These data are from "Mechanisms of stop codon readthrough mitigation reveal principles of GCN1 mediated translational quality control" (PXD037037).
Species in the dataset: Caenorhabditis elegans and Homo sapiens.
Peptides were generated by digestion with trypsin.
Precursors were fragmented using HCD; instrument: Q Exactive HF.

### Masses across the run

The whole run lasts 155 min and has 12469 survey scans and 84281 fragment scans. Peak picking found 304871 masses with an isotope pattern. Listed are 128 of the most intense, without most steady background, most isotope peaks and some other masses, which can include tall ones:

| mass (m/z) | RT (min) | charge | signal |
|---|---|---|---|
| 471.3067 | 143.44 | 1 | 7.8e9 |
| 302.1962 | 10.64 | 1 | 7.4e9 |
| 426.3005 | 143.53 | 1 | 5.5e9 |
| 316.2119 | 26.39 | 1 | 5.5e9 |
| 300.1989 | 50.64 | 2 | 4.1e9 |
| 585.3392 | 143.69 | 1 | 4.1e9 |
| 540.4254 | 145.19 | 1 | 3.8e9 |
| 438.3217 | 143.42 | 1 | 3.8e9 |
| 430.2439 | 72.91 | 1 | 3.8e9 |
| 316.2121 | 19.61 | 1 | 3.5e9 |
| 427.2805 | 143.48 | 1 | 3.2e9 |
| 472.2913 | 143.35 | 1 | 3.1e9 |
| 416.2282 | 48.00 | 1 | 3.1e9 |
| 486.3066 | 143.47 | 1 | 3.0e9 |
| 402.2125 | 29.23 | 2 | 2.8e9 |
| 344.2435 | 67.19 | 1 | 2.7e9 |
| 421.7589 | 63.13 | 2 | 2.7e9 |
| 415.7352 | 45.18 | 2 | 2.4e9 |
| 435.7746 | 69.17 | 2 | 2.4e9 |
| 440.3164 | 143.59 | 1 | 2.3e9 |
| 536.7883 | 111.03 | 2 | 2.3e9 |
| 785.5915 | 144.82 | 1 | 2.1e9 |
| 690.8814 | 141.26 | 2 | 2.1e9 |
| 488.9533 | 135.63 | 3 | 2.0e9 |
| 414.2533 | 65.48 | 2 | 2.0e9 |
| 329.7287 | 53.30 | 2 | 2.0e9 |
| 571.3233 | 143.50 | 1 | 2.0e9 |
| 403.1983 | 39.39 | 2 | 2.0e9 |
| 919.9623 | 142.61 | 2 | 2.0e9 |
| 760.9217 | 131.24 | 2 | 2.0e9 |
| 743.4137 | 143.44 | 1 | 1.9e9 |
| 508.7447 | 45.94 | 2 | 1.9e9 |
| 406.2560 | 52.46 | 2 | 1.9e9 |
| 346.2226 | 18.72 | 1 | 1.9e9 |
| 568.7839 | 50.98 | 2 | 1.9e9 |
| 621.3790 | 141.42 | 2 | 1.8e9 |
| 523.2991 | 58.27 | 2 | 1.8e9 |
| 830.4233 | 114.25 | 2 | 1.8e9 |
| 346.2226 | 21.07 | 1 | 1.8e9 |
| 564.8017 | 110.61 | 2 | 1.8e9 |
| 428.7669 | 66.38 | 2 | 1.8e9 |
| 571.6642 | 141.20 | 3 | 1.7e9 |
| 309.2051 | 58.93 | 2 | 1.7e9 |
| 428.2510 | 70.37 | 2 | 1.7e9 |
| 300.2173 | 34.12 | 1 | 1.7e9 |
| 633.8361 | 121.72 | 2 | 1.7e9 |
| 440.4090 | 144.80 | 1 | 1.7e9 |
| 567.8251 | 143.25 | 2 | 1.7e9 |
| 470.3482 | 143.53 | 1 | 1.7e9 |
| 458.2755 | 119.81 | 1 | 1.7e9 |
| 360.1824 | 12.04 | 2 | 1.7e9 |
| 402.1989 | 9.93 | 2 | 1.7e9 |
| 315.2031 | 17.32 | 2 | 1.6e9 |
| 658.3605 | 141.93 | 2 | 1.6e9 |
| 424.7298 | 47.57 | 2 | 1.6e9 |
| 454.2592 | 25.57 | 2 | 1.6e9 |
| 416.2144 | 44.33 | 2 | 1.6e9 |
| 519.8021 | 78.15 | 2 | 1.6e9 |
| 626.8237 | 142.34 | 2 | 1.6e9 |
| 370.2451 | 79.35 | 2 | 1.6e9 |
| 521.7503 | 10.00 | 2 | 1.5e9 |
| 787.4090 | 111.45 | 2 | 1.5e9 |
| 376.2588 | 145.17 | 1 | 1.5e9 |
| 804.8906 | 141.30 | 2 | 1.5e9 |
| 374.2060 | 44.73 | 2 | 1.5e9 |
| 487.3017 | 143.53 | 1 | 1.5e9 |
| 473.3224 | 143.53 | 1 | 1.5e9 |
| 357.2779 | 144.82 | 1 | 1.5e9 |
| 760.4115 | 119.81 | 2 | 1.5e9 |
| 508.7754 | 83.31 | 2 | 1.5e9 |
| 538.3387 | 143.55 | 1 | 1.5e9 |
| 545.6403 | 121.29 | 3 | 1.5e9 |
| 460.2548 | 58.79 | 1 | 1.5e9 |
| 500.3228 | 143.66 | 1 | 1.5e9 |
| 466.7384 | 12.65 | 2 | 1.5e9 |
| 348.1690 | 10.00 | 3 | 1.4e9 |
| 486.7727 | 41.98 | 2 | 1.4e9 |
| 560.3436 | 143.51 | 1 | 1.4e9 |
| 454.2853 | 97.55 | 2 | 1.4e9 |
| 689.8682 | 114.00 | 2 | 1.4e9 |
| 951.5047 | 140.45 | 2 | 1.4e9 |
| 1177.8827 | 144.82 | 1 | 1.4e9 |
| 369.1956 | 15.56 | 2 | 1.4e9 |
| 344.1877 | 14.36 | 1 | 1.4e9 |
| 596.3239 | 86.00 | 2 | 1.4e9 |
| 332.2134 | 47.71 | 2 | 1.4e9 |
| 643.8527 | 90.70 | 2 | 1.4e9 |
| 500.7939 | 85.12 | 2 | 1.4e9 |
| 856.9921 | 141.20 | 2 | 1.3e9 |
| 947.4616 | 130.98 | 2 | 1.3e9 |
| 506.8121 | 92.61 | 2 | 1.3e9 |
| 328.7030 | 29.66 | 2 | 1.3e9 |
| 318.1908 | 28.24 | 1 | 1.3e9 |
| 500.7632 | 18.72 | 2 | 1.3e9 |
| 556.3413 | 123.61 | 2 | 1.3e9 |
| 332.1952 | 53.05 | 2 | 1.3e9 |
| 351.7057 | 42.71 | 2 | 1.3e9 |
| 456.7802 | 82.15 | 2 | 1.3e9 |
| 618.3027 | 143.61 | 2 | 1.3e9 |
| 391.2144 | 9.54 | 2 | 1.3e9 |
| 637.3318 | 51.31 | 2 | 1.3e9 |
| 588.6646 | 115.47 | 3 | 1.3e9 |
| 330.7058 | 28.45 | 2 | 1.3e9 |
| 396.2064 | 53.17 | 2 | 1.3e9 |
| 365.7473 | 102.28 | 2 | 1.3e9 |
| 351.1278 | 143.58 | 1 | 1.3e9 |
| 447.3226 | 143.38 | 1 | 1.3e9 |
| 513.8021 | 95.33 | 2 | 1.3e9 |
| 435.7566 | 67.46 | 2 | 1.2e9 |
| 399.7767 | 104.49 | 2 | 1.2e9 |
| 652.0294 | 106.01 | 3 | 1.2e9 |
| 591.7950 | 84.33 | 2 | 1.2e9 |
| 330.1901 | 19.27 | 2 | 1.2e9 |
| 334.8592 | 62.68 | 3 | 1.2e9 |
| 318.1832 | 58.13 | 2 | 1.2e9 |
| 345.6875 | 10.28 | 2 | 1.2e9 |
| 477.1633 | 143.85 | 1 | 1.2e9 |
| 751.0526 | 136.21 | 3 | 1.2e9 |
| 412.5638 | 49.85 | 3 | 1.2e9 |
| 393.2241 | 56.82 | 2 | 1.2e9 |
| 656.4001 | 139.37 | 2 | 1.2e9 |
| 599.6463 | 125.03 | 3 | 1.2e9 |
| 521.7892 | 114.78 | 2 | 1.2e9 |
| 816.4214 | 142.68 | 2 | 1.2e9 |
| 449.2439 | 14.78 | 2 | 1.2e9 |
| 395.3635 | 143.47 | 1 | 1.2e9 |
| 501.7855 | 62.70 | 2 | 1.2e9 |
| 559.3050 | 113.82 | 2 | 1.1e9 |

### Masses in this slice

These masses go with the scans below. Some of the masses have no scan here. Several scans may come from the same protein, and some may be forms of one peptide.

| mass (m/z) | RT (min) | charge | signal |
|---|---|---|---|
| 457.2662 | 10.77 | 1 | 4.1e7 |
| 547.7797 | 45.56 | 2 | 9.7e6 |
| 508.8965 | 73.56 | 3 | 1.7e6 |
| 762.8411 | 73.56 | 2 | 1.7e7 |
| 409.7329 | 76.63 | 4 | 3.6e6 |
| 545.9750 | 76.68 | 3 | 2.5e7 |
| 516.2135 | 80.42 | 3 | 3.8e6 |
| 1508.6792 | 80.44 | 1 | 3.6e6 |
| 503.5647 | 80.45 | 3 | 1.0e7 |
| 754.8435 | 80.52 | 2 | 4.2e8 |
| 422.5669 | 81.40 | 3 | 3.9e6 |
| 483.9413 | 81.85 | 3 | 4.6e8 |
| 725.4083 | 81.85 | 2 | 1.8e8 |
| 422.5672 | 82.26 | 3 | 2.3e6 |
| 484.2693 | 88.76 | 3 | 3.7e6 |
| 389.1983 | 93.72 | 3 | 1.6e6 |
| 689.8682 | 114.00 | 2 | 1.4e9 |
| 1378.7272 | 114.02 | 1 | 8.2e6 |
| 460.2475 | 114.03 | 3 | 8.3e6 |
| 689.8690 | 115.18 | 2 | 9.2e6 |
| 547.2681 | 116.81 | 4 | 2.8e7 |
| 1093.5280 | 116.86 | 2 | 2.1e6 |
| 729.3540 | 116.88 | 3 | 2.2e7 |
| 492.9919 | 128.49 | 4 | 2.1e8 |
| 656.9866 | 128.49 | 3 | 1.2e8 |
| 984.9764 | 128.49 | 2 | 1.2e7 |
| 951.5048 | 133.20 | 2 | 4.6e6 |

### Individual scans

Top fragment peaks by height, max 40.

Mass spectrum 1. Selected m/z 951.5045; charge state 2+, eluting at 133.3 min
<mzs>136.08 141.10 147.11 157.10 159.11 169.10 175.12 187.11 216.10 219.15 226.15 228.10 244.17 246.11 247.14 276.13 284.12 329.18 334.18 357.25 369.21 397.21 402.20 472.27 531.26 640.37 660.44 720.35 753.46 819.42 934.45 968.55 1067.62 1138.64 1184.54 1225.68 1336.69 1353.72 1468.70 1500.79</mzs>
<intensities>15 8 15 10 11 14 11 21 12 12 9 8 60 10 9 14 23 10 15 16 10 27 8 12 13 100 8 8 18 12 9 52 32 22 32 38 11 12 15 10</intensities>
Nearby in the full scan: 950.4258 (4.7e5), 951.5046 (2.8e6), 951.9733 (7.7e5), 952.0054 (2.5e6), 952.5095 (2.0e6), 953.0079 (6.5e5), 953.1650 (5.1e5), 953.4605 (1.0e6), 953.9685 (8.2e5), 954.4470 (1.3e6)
Peak labels: 147.11 y1, 244.17 y2, 357.25 y3, 472.27 y4, 640.37 y6, 753.46 y7, 968.55 y9, 1067.62 y10, 1138.64 y11, 1225.68 y12, 1353.72 y13, 1500.79 y14, 157.10 b2, 402.20 b5, 934.45 b10, 226.15 y2-H2O, 1336.69 y13-NH3, 531.26 b6-H2O, 141.10 PA-CO internal, 159.11 VS-CO internal, 169.10 PA internal, 187.11 VS internal, 216.10 QS internal, 228.10 SGT-H2O internal, 246.11 SGT internal, 276.13 FQ internal, 284.12 PAD internal, 329.18 SQL internal, 397.21 LPAD internal
Rank 1: GVSGTFQSAVSQLPADLPK [confident, 99%]

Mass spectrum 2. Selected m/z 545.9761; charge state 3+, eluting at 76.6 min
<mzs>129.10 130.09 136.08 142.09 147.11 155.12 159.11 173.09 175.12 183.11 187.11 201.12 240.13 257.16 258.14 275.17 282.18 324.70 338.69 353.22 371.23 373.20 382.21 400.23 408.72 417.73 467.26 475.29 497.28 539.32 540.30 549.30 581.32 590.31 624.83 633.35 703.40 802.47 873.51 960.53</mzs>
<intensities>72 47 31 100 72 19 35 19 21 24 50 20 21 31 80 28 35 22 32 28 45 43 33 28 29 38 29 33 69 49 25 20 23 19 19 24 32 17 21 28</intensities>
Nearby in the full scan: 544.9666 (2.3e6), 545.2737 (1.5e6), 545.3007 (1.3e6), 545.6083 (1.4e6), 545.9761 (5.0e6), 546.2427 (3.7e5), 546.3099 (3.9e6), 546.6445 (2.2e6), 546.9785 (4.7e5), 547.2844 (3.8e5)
Peak labels: 147.11 y1, 275.17 y2, 475.29 y4, 590.31 y5, 703.40 y6, 802.47 y7, 873.51 y8, 960.53 y9, 549.30 y10^2, 633.35 y12^2, 258.14 b2, 371.23 b3, 539.32 b5, 338.69 b6^2, 382.21 b7^2, 417.73 b8^2, 467.26 b9^2, 581.32 b11^2, 624.83 b12^2, 129.10 y1-H2O, 130.09 y1-NH3, 257.16 y2-H2O, 240.13 b2-H2O, 353.22 b3-H2O, 373.20 b7-H2O^2, 408.72 b8-H2O^2, 159.11 a1, 540.30 precursor-NH3^3, 183.11 SL-H2O internal, 201.12 SL internal, 282.18 ALP internal
Rank 1: K(+58.01)ALPAHSAVLDSLQK [likely, 75%]

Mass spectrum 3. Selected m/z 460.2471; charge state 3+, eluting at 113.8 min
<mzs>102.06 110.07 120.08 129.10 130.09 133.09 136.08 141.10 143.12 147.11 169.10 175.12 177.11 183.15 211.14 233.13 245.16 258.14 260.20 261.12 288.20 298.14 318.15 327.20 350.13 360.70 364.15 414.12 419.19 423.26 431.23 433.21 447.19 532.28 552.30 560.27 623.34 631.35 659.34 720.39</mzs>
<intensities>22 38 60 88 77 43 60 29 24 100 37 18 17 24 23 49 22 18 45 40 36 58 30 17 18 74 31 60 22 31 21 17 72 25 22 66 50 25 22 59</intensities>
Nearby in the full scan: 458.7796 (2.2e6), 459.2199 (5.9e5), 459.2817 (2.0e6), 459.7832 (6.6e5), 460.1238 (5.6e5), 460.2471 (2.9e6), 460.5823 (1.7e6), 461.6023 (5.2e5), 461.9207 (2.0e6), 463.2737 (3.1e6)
Peak labels: 147.11 y1, 260.20 y2, 423.26 y3, 552.30 y4, 623.34 y5, 720.39 y6, 360.70 y6^2, 211.14 b2, 431.23 b4, 560.27 b5, 659.34 b6, 129.10 y1-H2O, 130.09 y1-NH3, 183.15 a2, 532.28 a5, 631.35 a6, 141.10 PA-CO internal, 169.10 PA internal, 233.13 PY-CO internal, 261.12 PY internal, 298.14 PAE internal, 318.15 PYG internal, 350.13 YGE internal, 364.15 AEY internal, 447.19 PYGE internal, 102.06 imm(E), 136.08 imm(Y)
Rank 1: IPYGEVPAEYLK [confident, 99%]

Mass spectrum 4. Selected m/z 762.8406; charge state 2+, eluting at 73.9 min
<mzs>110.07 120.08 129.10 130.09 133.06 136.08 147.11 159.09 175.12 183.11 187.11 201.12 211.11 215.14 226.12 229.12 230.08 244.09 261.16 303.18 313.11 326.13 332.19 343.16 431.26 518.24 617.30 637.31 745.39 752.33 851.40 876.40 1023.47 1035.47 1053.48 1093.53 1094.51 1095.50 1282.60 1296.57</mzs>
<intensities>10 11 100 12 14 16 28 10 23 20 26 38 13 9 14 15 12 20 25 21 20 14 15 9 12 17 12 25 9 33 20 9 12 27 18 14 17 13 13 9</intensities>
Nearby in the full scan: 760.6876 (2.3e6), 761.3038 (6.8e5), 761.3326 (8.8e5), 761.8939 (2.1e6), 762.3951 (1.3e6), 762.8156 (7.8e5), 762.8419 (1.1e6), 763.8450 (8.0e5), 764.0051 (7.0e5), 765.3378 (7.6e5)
Peak labels: 175.12 y1, 637.31 y5, 752.33 y6, 851.40 y7, 1053.48 y8, 1296.57 y10, 229.12 b2, 1035.47 y8-H2O, 518.24 y8-H2O^2, 211.11 b2-H2O, 326.13 b3-H2O, 201.12 a2, 343.16 VDQ internal, 136.08 imm(Y), 159.09 imm(W)
Rank 1: EVDQW(+15.99)VDYNNAR [probable, 90%]

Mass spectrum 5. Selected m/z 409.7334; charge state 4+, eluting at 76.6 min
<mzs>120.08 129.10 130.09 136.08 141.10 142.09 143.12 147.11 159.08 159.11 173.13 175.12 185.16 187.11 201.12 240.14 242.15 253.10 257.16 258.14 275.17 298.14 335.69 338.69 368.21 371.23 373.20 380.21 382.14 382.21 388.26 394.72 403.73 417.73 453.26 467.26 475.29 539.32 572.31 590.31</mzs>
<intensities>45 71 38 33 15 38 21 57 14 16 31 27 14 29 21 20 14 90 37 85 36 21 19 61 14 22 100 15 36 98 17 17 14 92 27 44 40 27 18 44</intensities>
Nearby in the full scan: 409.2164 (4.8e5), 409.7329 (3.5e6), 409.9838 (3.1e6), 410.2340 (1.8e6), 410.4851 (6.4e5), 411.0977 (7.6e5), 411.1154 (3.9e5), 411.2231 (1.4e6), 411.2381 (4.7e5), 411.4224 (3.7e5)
Peak labels: 147.11 y1, 275.17 y2, 388.26 y3, 475.29 y4, 590.31 y5, 258.14 b2, 371.23 b3, 539.32 b5, 338.69 b6^2, 382.21 b7^2, 417.73 b8^2, 467.26 b9^2, 129.10 y1-H2O, 130.09 y1-NH3, 257.16 y2-H2O, 572.31 y5-H2O, 240.14 b2-H2O, 373.20 b7-H2O^2, 159.11 a1, 159.08 SA internal, 173.13 SL-CO internal, 201.12 SL internal, 242.15 LQ internal
Rank 1: K(+58.01)ALPAHSAVLDSLQK [likely, 75%]

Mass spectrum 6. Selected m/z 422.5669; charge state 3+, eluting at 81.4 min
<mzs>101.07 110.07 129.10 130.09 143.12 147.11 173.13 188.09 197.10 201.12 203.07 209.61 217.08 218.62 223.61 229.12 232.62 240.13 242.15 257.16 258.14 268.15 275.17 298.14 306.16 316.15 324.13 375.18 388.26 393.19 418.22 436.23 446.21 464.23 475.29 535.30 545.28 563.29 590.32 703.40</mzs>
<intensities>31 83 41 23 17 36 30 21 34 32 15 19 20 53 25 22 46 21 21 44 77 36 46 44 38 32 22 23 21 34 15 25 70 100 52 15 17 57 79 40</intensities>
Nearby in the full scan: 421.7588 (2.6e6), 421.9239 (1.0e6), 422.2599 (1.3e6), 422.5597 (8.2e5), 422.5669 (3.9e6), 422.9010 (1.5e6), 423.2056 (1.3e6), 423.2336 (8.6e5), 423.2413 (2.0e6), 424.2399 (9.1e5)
Peak labels: 147.11 y1, 275.17 y2, 388.26 y3, 475.29 y4, 590.32 y5, 703.40 y6, 306.16 b3, 393.19 b4, 197.10 b4^2, 464.23 b5, 232.62 b5^2, 563.29 b6, 129.10 y1-H2O, 130.09 y1-NH3, 257.16 y2-H2O, 258.14 y2-NH3, 375.18 b4-H2O, 188.09 b4-H2O^2, 446.21 b5-H2O, 223.61 b5-H2O^2, 545.28 b6-H2O, 436.23 a5, 535.30 a6, 173.13 SL-CO internal, 201.12 SL internal, 203.07 DS internal, 229.12 LD internal, 242.15 LQ internal, 298.14 LDS-H2O internal, 316.15 LDS internal, 101.07 imm(Q), 110.07 imm(H)
Rank 1: PAHSAVLDSLQK [confident, 99%]

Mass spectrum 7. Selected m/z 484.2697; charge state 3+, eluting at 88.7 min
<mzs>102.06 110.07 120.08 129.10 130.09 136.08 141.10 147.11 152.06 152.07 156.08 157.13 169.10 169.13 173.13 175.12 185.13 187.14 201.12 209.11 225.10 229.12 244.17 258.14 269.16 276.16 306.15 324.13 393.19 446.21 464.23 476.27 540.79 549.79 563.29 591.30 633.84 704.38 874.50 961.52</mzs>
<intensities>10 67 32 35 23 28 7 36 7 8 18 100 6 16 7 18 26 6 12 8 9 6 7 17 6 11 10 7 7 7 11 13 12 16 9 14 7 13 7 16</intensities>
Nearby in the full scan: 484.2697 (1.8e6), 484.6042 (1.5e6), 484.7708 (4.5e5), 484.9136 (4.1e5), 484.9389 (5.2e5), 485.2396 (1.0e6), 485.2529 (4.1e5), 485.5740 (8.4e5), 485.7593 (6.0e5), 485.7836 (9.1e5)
Peak labels: 147.11 y1, 276.16 y2, 476.27 y4, 591.30 y5, 704.38 y6, 874.50 y8, 961.52 y9, 549.79 y10^2, 633.84 y12^2, 185.13 b2, 129.10 y1-H2O, 130.09 y1-NH3, 258.14 y2-H2O, 540.79 y10-H2O^2, 157.13 a2, 141.10 PA-CO internal, 169.10 PA internal, 173.13 SL-CO internal, 201.12 SL internal, 209.11 AH internal, 225.10 HS internal, 229.12 LD internal, 306.15 PAH internal, 393.19 PAHS internal, 464.23 PAHSA internal, 563.29 PAHSAV internal, 110.07 imm(H)
Rank 1: ALPAHSAVLDSLQ(+0.98)K [confident, 99%]

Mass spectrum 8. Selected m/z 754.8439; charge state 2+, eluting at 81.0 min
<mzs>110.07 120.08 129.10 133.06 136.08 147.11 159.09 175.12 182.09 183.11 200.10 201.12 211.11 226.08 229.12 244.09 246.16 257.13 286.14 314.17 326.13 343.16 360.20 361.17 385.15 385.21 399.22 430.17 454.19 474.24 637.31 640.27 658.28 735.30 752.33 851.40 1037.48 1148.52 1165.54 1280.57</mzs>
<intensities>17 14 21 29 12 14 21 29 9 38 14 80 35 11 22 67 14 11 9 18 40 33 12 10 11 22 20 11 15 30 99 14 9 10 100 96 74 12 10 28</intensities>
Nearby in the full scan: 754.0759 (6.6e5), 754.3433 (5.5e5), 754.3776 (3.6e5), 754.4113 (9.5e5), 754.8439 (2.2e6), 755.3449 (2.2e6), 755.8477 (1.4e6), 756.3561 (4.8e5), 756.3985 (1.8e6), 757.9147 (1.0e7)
Compared with scan 4, the neutral mass is about 15.99 Da lighter. Recurring here: scan 4's b2, y1, y5, y6 and y7. Shifted by that mass: scan 4's y8 to 1037.48, y10 to 1280.57.
Peak labels: 175.12 y1, 246.16 y2, 360.20 y3, 474.24 y4, 637.31 y5, 752.33 y6, 851.40 y7, 1037.48 y8, 1165.54 y9, 1280.57 y10, 229.12 b2, 658.28 b5, 735.30 y6-NH3, 211.11 b2-H2O, 326.13 b3-H2O, 454.19 b4-H2O, 640.27 b5-H2O, 201.12 a2, 244.09 DQ internal, 343.16 VDQ internal, 430.17 DQW internal, 136.08 imm(Y), 159.09 imm(W)
Rank 1: EVDQWVDYNNAR [confident, 99%]

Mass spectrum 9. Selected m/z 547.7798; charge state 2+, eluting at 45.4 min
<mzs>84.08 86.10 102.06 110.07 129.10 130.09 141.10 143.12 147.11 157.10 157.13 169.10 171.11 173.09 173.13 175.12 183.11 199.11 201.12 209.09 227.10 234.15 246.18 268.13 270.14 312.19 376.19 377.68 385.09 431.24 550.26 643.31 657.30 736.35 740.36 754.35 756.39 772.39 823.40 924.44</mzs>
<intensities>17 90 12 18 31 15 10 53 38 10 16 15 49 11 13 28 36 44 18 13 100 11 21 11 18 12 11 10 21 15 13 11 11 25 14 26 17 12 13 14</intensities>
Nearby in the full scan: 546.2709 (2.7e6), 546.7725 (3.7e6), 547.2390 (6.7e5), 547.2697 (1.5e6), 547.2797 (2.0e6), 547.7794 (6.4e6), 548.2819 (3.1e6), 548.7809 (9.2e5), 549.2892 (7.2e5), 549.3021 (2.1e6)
Peak labels: 147.11 y1, 234.15 y2, 550.26 y4, 823.40 y7, 924.44 y8, 171.11 b2, 129.10 y1-H2O, 130.09 y1-NH3, 143.12 a2, 84.08 imm(K-NH3)
Rank 1: VATSSVNW(+15.99)SK [likely, 75%]

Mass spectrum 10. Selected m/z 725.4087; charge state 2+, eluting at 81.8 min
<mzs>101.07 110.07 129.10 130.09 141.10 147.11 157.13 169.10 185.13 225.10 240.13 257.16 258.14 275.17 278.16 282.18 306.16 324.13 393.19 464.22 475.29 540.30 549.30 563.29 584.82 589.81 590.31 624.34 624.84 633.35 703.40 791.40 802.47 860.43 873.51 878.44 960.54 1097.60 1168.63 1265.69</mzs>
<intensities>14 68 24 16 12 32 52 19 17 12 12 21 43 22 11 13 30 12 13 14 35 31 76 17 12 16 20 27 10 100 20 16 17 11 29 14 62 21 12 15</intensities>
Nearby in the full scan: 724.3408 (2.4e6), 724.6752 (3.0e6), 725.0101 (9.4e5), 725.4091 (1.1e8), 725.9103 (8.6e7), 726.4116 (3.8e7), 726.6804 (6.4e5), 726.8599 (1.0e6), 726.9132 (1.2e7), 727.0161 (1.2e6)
Against scan 7, this peptide measures about 0.98 Da lighter. Recurring here: scan 7's b2 and y1. Shifted by that mass: that scan's y2 to 275.17, y4 to 475.29, y5 to 590.31, y6 to 703.40, y8 to 873.51.
Peak labels: 147.11 y1, 275.17 y2, 475.29 y4, 590.31 y5, 703.40 y6, 802.47 y7, 873.51 y8, 960.54 y9, 1097.60 y10, 549.30 y10^2, 1168.63 y11, 584.82 y11^2, 1265.69 y12, 633.35 y12^2, 185.13 b2, 282.18 b3, 129.10 y1-H2O, 130.09 y1-NH3, 257.16 y2-H2O, 258.14 y2-NH3, 540.30 y10-H2O^2, 624.34 y12-H2O^2, 624.84 y12-NH3^2, 157.13 a2, 141.10 PA-CO internal, 169.10 PA internal, 225.10 HS internal, 306.16 PAH internal, 393.19 PAHS internal, 464.22 PAHSA internal, 563.29 PAHSAV internal, 101.07 imm(Q), 110.07 imm(H)
Rank 1: ALPAHSAVLDSLQK [confident, 99%]

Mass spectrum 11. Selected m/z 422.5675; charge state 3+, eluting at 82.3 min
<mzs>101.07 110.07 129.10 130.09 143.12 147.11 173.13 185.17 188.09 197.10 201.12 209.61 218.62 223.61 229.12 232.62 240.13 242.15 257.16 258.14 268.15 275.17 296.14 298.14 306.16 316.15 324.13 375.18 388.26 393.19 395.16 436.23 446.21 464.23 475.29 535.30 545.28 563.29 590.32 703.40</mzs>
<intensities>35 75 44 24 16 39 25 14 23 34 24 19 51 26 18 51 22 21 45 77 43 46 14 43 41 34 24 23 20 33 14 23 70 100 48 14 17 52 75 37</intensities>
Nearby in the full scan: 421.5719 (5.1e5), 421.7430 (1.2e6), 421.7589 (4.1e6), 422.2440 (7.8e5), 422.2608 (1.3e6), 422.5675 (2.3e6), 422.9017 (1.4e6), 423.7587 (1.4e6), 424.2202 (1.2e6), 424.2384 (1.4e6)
Same precursor as scan 6. Shared peaks include that scan's b5^2, b6, y1, y2, y3, y4, y5 and y6.
Peak labels: 147.11 y1, 275.17 y2, 388.26 y3, 475.29 y4, 590.32 y5, 703.40 y6, 306.16 b3, 393.19 b4, 197.10 b4^2, 464.23 b5, 232.62 b5^2, 563.29 b6, 129.10 y1-H2O, 130.09 y1-NH3, 257.16 y2-H2O, 258.14 y2-NH3, 375.18 b4-H2O, 188.09 b4-H2O^2, 446.21 b5-H2O, 223.61 b5-H2O^2, 545.28 b6-H2O, 436.23 a5, 535.30 a6, 173.13 SL-CO internal, 201.12 SL internal, 229.12 LD internal, 242.15 LQ internal, 296.14 AHS internal, 298.14 LDS-H2O internal, 316.15 LDS internal, 101.07 imm(Q), 110.07 imm(H)
Rank 1: PAHSAVLDSLQK [confident, 99%]

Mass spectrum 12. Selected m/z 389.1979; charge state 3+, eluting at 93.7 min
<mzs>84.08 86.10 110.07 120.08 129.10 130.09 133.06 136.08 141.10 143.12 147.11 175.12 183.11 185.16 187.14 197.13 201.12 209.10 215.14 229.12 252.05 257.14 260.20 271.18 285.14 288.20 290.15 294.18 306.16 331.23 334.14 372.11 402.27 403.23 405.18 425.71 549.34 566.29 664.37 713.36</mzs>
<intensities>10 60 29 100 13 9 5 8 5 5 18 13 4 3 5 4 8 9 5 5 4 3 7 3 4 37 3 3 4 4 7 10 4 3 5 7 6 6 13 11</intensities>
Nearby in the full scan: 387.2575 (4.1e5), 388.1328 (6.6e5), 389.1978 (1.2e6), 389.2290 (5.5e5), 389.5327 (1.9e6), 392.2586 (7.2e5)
Peak labels: 175.12 y1, 288.20 y2, 403.23 y3, 566.29 y4, 713.36 y5, 425.71 y6^2, 271.18 y2-NH3, 201.12 DL-CO internal, 209.10 AH internal, 229.12 DL internal, 257.14 HF-CO internal, 285.14 HF internal, 306.16 PAH internal, 86.10 imm(L/I), 110.07 imm(H), 120.08 imm(F), 136.08 imm(Y)
Rank 1: FPAHFYDLR [confident, 99%]

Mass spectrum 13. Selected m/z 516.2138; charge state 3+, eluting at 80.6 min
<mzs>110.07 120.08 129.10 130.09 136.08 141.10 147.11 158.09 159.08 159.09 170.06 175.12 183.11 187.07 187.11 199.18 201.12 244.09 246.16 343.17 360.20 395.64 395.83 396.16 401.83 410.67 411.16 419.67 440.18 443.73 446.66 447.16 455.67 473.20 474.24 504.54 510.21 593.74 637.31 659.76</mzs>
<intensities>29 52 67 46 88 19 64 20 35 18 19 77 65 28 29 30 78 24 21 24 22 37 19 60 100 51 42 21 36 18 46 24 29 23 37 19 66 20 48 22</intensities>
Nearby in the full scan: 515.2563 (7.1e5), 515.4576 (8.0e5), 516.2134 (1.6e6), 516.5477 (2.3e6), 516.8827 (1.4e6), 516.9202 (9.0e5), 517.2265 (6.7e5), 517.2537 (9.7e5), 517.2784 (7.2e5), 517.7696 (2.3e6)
Compared with scan 8, this peptide measures about 37.95 Da heavier. The peaks in common include that scan's y1, y2, y3, y4 and y5.
Peak labels: 175.12 y1, 246.16 y2, 360.20 y3, 474.24 y4, 637.31 y5, 395.64 y6^2, 401.83 y9^3, 659.76 y10^2, 440.18 y10^3, 473.20 y11^3, 158.09 y1-NH3, 343.17 y3-NH3, 593.74 y9-NH3^2, 201.12 a2, 510.21 precursor-H2O^3, 136.08 imm(Y), 159.09 imm(W)
Rank 1: EVDQWVDYNNAR + a calcium ion in place of two protons (+37.947 Da) (site open) [probable, 90%]

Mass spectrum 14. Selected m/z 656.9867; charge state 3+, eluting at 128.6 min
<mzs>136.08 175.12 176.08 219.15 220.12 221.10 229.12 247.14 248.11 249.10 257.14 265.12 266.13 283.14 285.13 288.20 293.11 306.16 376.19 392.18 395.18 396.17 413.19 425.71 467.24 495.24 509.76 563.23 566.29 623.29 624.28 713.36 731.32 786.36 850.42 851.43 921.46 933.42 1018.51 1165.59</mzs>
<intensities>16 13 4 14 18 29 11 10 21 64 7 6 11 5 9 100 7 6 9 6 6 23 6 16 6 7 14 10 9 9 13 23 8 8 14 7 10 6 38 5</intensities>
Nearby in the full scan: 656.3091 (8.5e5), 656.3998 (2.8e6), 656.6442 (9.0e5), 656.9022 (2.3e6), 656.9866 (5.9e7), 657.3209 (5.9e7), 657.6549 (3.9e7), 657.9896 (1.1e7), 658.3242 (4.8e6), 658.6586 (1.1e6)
Compared with scan 12, this peptide measures about 803.37 Da heavier. The peaks in common include scan 12's y1, y2, y4, y5 and y6^2.
Peak labels: 175.12 y1, 288.20 y2, 566.29 y4, 713.36 y5, 850.42 y6, 425.71 y6^2, 921.46 y7, 1018.51 y8, 509.76 y8^2, 1165.59 y9, 266.13 b2, 413.19 b3, 248.11 b2-H2O, 249.10 b2-NH3, 395.18 b3-H2O, 396.17 b3-NH3, 495.24 b4-NH3, 623.29 b5-H2O, 624.28 b5-NH3, 786.36 b6-H2O, 933.42 b7-H2O, 219.15 FV-CO internal, 229.12 VE internal, 247.14 FV internal, 257.14 HF-CO internal, 265.12 EY-CO internal, 285.13 HF internal, 293.11 EY internal, 306.16 PAH internal, 376.19 FVE internal, 392.18 VEY internal, 563.23 HFYD internal, 731.32 PAHFYD internal, 136.08 imm(Y)
Rank 1: QHFVEYFPAHFYDLR [confident, 99%]

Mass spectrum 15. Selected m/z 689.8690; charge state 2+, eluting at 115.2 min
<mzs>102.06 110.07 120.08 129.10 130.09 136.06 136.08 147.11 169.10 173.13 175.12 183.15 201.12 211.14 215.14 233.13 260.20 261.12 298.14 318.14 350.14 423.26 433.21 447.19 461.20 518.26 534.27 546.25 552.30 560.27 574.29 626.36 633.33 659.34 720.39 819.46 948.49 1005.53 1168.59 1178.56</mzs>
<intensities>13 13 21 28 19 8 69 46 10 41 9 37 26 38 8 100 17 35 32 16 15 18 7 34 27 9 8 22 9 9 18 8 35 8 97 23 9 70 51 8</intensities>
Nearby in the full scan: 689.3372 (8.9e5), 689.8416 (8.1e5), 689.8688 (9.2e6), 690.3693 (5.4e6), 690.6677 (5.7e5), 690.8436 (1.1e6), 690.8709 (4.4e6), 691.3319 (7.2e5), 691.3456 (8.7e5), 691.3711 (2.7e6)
Same neutral mass as scan 3, at another charge. The peaks in common include that scan's b2, b5, b6, y1, y2, y3, y4 and y6.
Peak labels: 147.11 y1, 260.20 y2, 423.26 y3, 552.30 y4, 720.39 y6, 819.46 y7, 1005.53 y9, 1168.59 y10, 633.33 y11^2, 211.14 b2, 560.27 b5, 659.34 b6, 129.10 y1-H2O, 130.09 y1-NH3, 183.15 a2, 169.10 PA internal, 233.13 PY-CO internal, 261.12 PY internal, 298.14 PAE internal, 318.14 PYG internal, 350.14 YGE internal, 447.19 PYGE internal, 461.20 PAEY internal, 546.25 PYGEV internal, 574.29 PAEYL internal, 102.06 imm(E), 136.08 imm(Y)
Rank 1: IPYGEVPAEYLK [confident, 99%]

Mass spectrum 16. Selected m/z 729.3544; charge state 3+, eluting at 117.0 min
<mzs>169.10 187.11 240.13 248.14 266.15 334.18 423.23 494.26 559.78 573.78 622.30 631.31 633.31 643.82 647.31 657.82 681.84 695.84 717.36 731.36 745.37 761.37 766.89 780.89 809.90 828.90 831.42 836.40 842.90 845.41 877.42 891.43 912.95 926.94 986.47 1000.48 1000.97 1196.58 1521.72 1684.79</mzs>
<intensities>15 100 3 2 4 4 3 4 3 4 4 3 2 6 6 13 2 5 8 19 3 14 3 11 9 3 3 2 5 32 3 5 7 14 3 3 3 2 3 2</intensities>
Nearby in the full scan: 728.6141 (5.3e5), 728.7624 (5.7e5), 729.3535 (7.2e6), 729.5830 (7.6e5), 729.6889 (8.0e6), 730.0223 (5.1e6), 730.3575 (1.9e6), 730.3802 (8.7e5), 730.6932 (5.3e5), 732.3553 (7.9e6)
Peak labels: 187.11 y2, 334.18 y3, 169.10 b2, 266.15 b3, 494.26 b5, 657.82 b11^2, 731.36 b12^2, 780.89 b13^2, 845.41 b14^2, 926.94 b15^2, 1000.48 b16^2, 695.84 y11-H2O^2, 1000.97 y16-NH3^2, 248.14 b3-H2O, 836.40 b14-H2O^2, 423.23 PPVE internal
Rank 1: APPVEHFDRQHFVEYFPA [confident, 99%]

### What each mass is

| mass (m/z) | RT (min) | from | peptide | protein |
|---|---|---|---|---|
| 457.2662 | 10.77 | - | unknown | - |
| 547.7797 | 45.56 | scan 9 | VATSSVNW(+15.99)SK (uncertain) | atp-5, if the peptide is right |
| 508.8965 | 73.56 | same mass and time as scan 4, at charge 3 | EVDQW(+15.99)VDYNNAR | atp-5 |
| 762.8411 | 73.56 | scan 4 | EVDQW(+15.99)VDYNNAR | atp-5 |
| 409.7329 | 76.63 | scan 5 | K(+58.01)ALPAHSAVLDSLQK (uncertain) | atp-5, if the peptide is right |
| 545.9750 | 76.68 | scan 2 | K(+58.01)ALPAHSAVLDSLQK (uncertain) | atp-5, if the peptide is right |
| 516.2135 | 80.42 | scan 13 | EVDQWVDYNNAR plus a calcium ion in place of two protons (+37.947 Da), site not determined | atp-5 |
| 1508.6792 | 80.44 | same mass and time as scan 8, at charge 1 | EVDQWVDYNNAR | atp-5 |
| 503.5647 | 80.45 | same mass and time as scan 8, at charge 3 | EVDQWVDYNNAR | atp-5 |
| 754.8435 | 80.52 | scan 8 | EVDQWVDYNNAR | atp-5 |
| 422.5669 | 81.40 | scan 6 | PAHSAVLDSLQK | atp-5 |
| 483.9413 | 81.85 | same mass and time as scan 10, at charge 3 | ALPAHSAVLDSLQK | atp-5 |
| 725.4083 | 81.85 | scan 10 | ALPAHSAVLDSLQK | atp-5 |
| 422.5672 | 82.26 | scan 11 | PAHSAVLDSLQK | atp-5 |
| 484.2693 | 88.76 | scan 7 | ALPAHSAVLDSLQ(+0.98)K | atp-5 |
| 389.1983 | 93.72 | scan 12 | FPAHFYDLR | atp-5 |
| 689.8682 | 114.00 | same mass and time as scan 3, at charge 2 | IPYGEVPAEYLK | atp-5 |
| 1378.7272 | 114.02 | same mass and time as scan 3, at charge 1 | IPYGEVPAEYLK | atp-5 |
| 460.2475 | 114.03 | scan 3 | IPYGEVPAEYLK | atp-5 |
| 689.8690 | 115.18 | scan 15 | IPYGEVPAEYLK | atp-5 |
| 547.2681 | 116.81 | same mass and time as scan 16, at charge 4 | APPVEHFDRQHFVEYFPA | atp-5 |
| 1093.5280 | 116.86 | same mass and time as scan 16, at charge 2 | APPVEHFDRQHFVEYFPA | atp-5 |
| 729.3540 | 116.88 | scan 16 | APPVEHFDRQHFVEYFPA | atp-5 |
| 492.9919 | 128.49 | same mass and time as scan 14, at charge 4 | QHFVEYFPAHFYDLR | atp-5 |
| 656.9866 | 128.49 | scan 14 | QHFVEYFPAHFYDLR | atp-5 |
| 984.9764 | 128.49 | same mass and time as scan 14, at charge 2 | QHFVEYFPAHFYDLR | atp-5 |
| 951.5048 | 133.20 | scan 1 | GVSGTFQSAVSQLPADLPK | atp-5 |

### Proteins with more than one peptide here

- Scans 1, 3, 4, 6, 7, 8, 10, 11, 12, 13, 14, 15 and 16: 8 peptides of ATP synthase subunit d, mitochondrial (atp-5, Q17763). These scans cover residues 35-53, 62-75, 82-105 and 130-153 of its 191 residues. Scans 2, 5 and 9 may belong here too.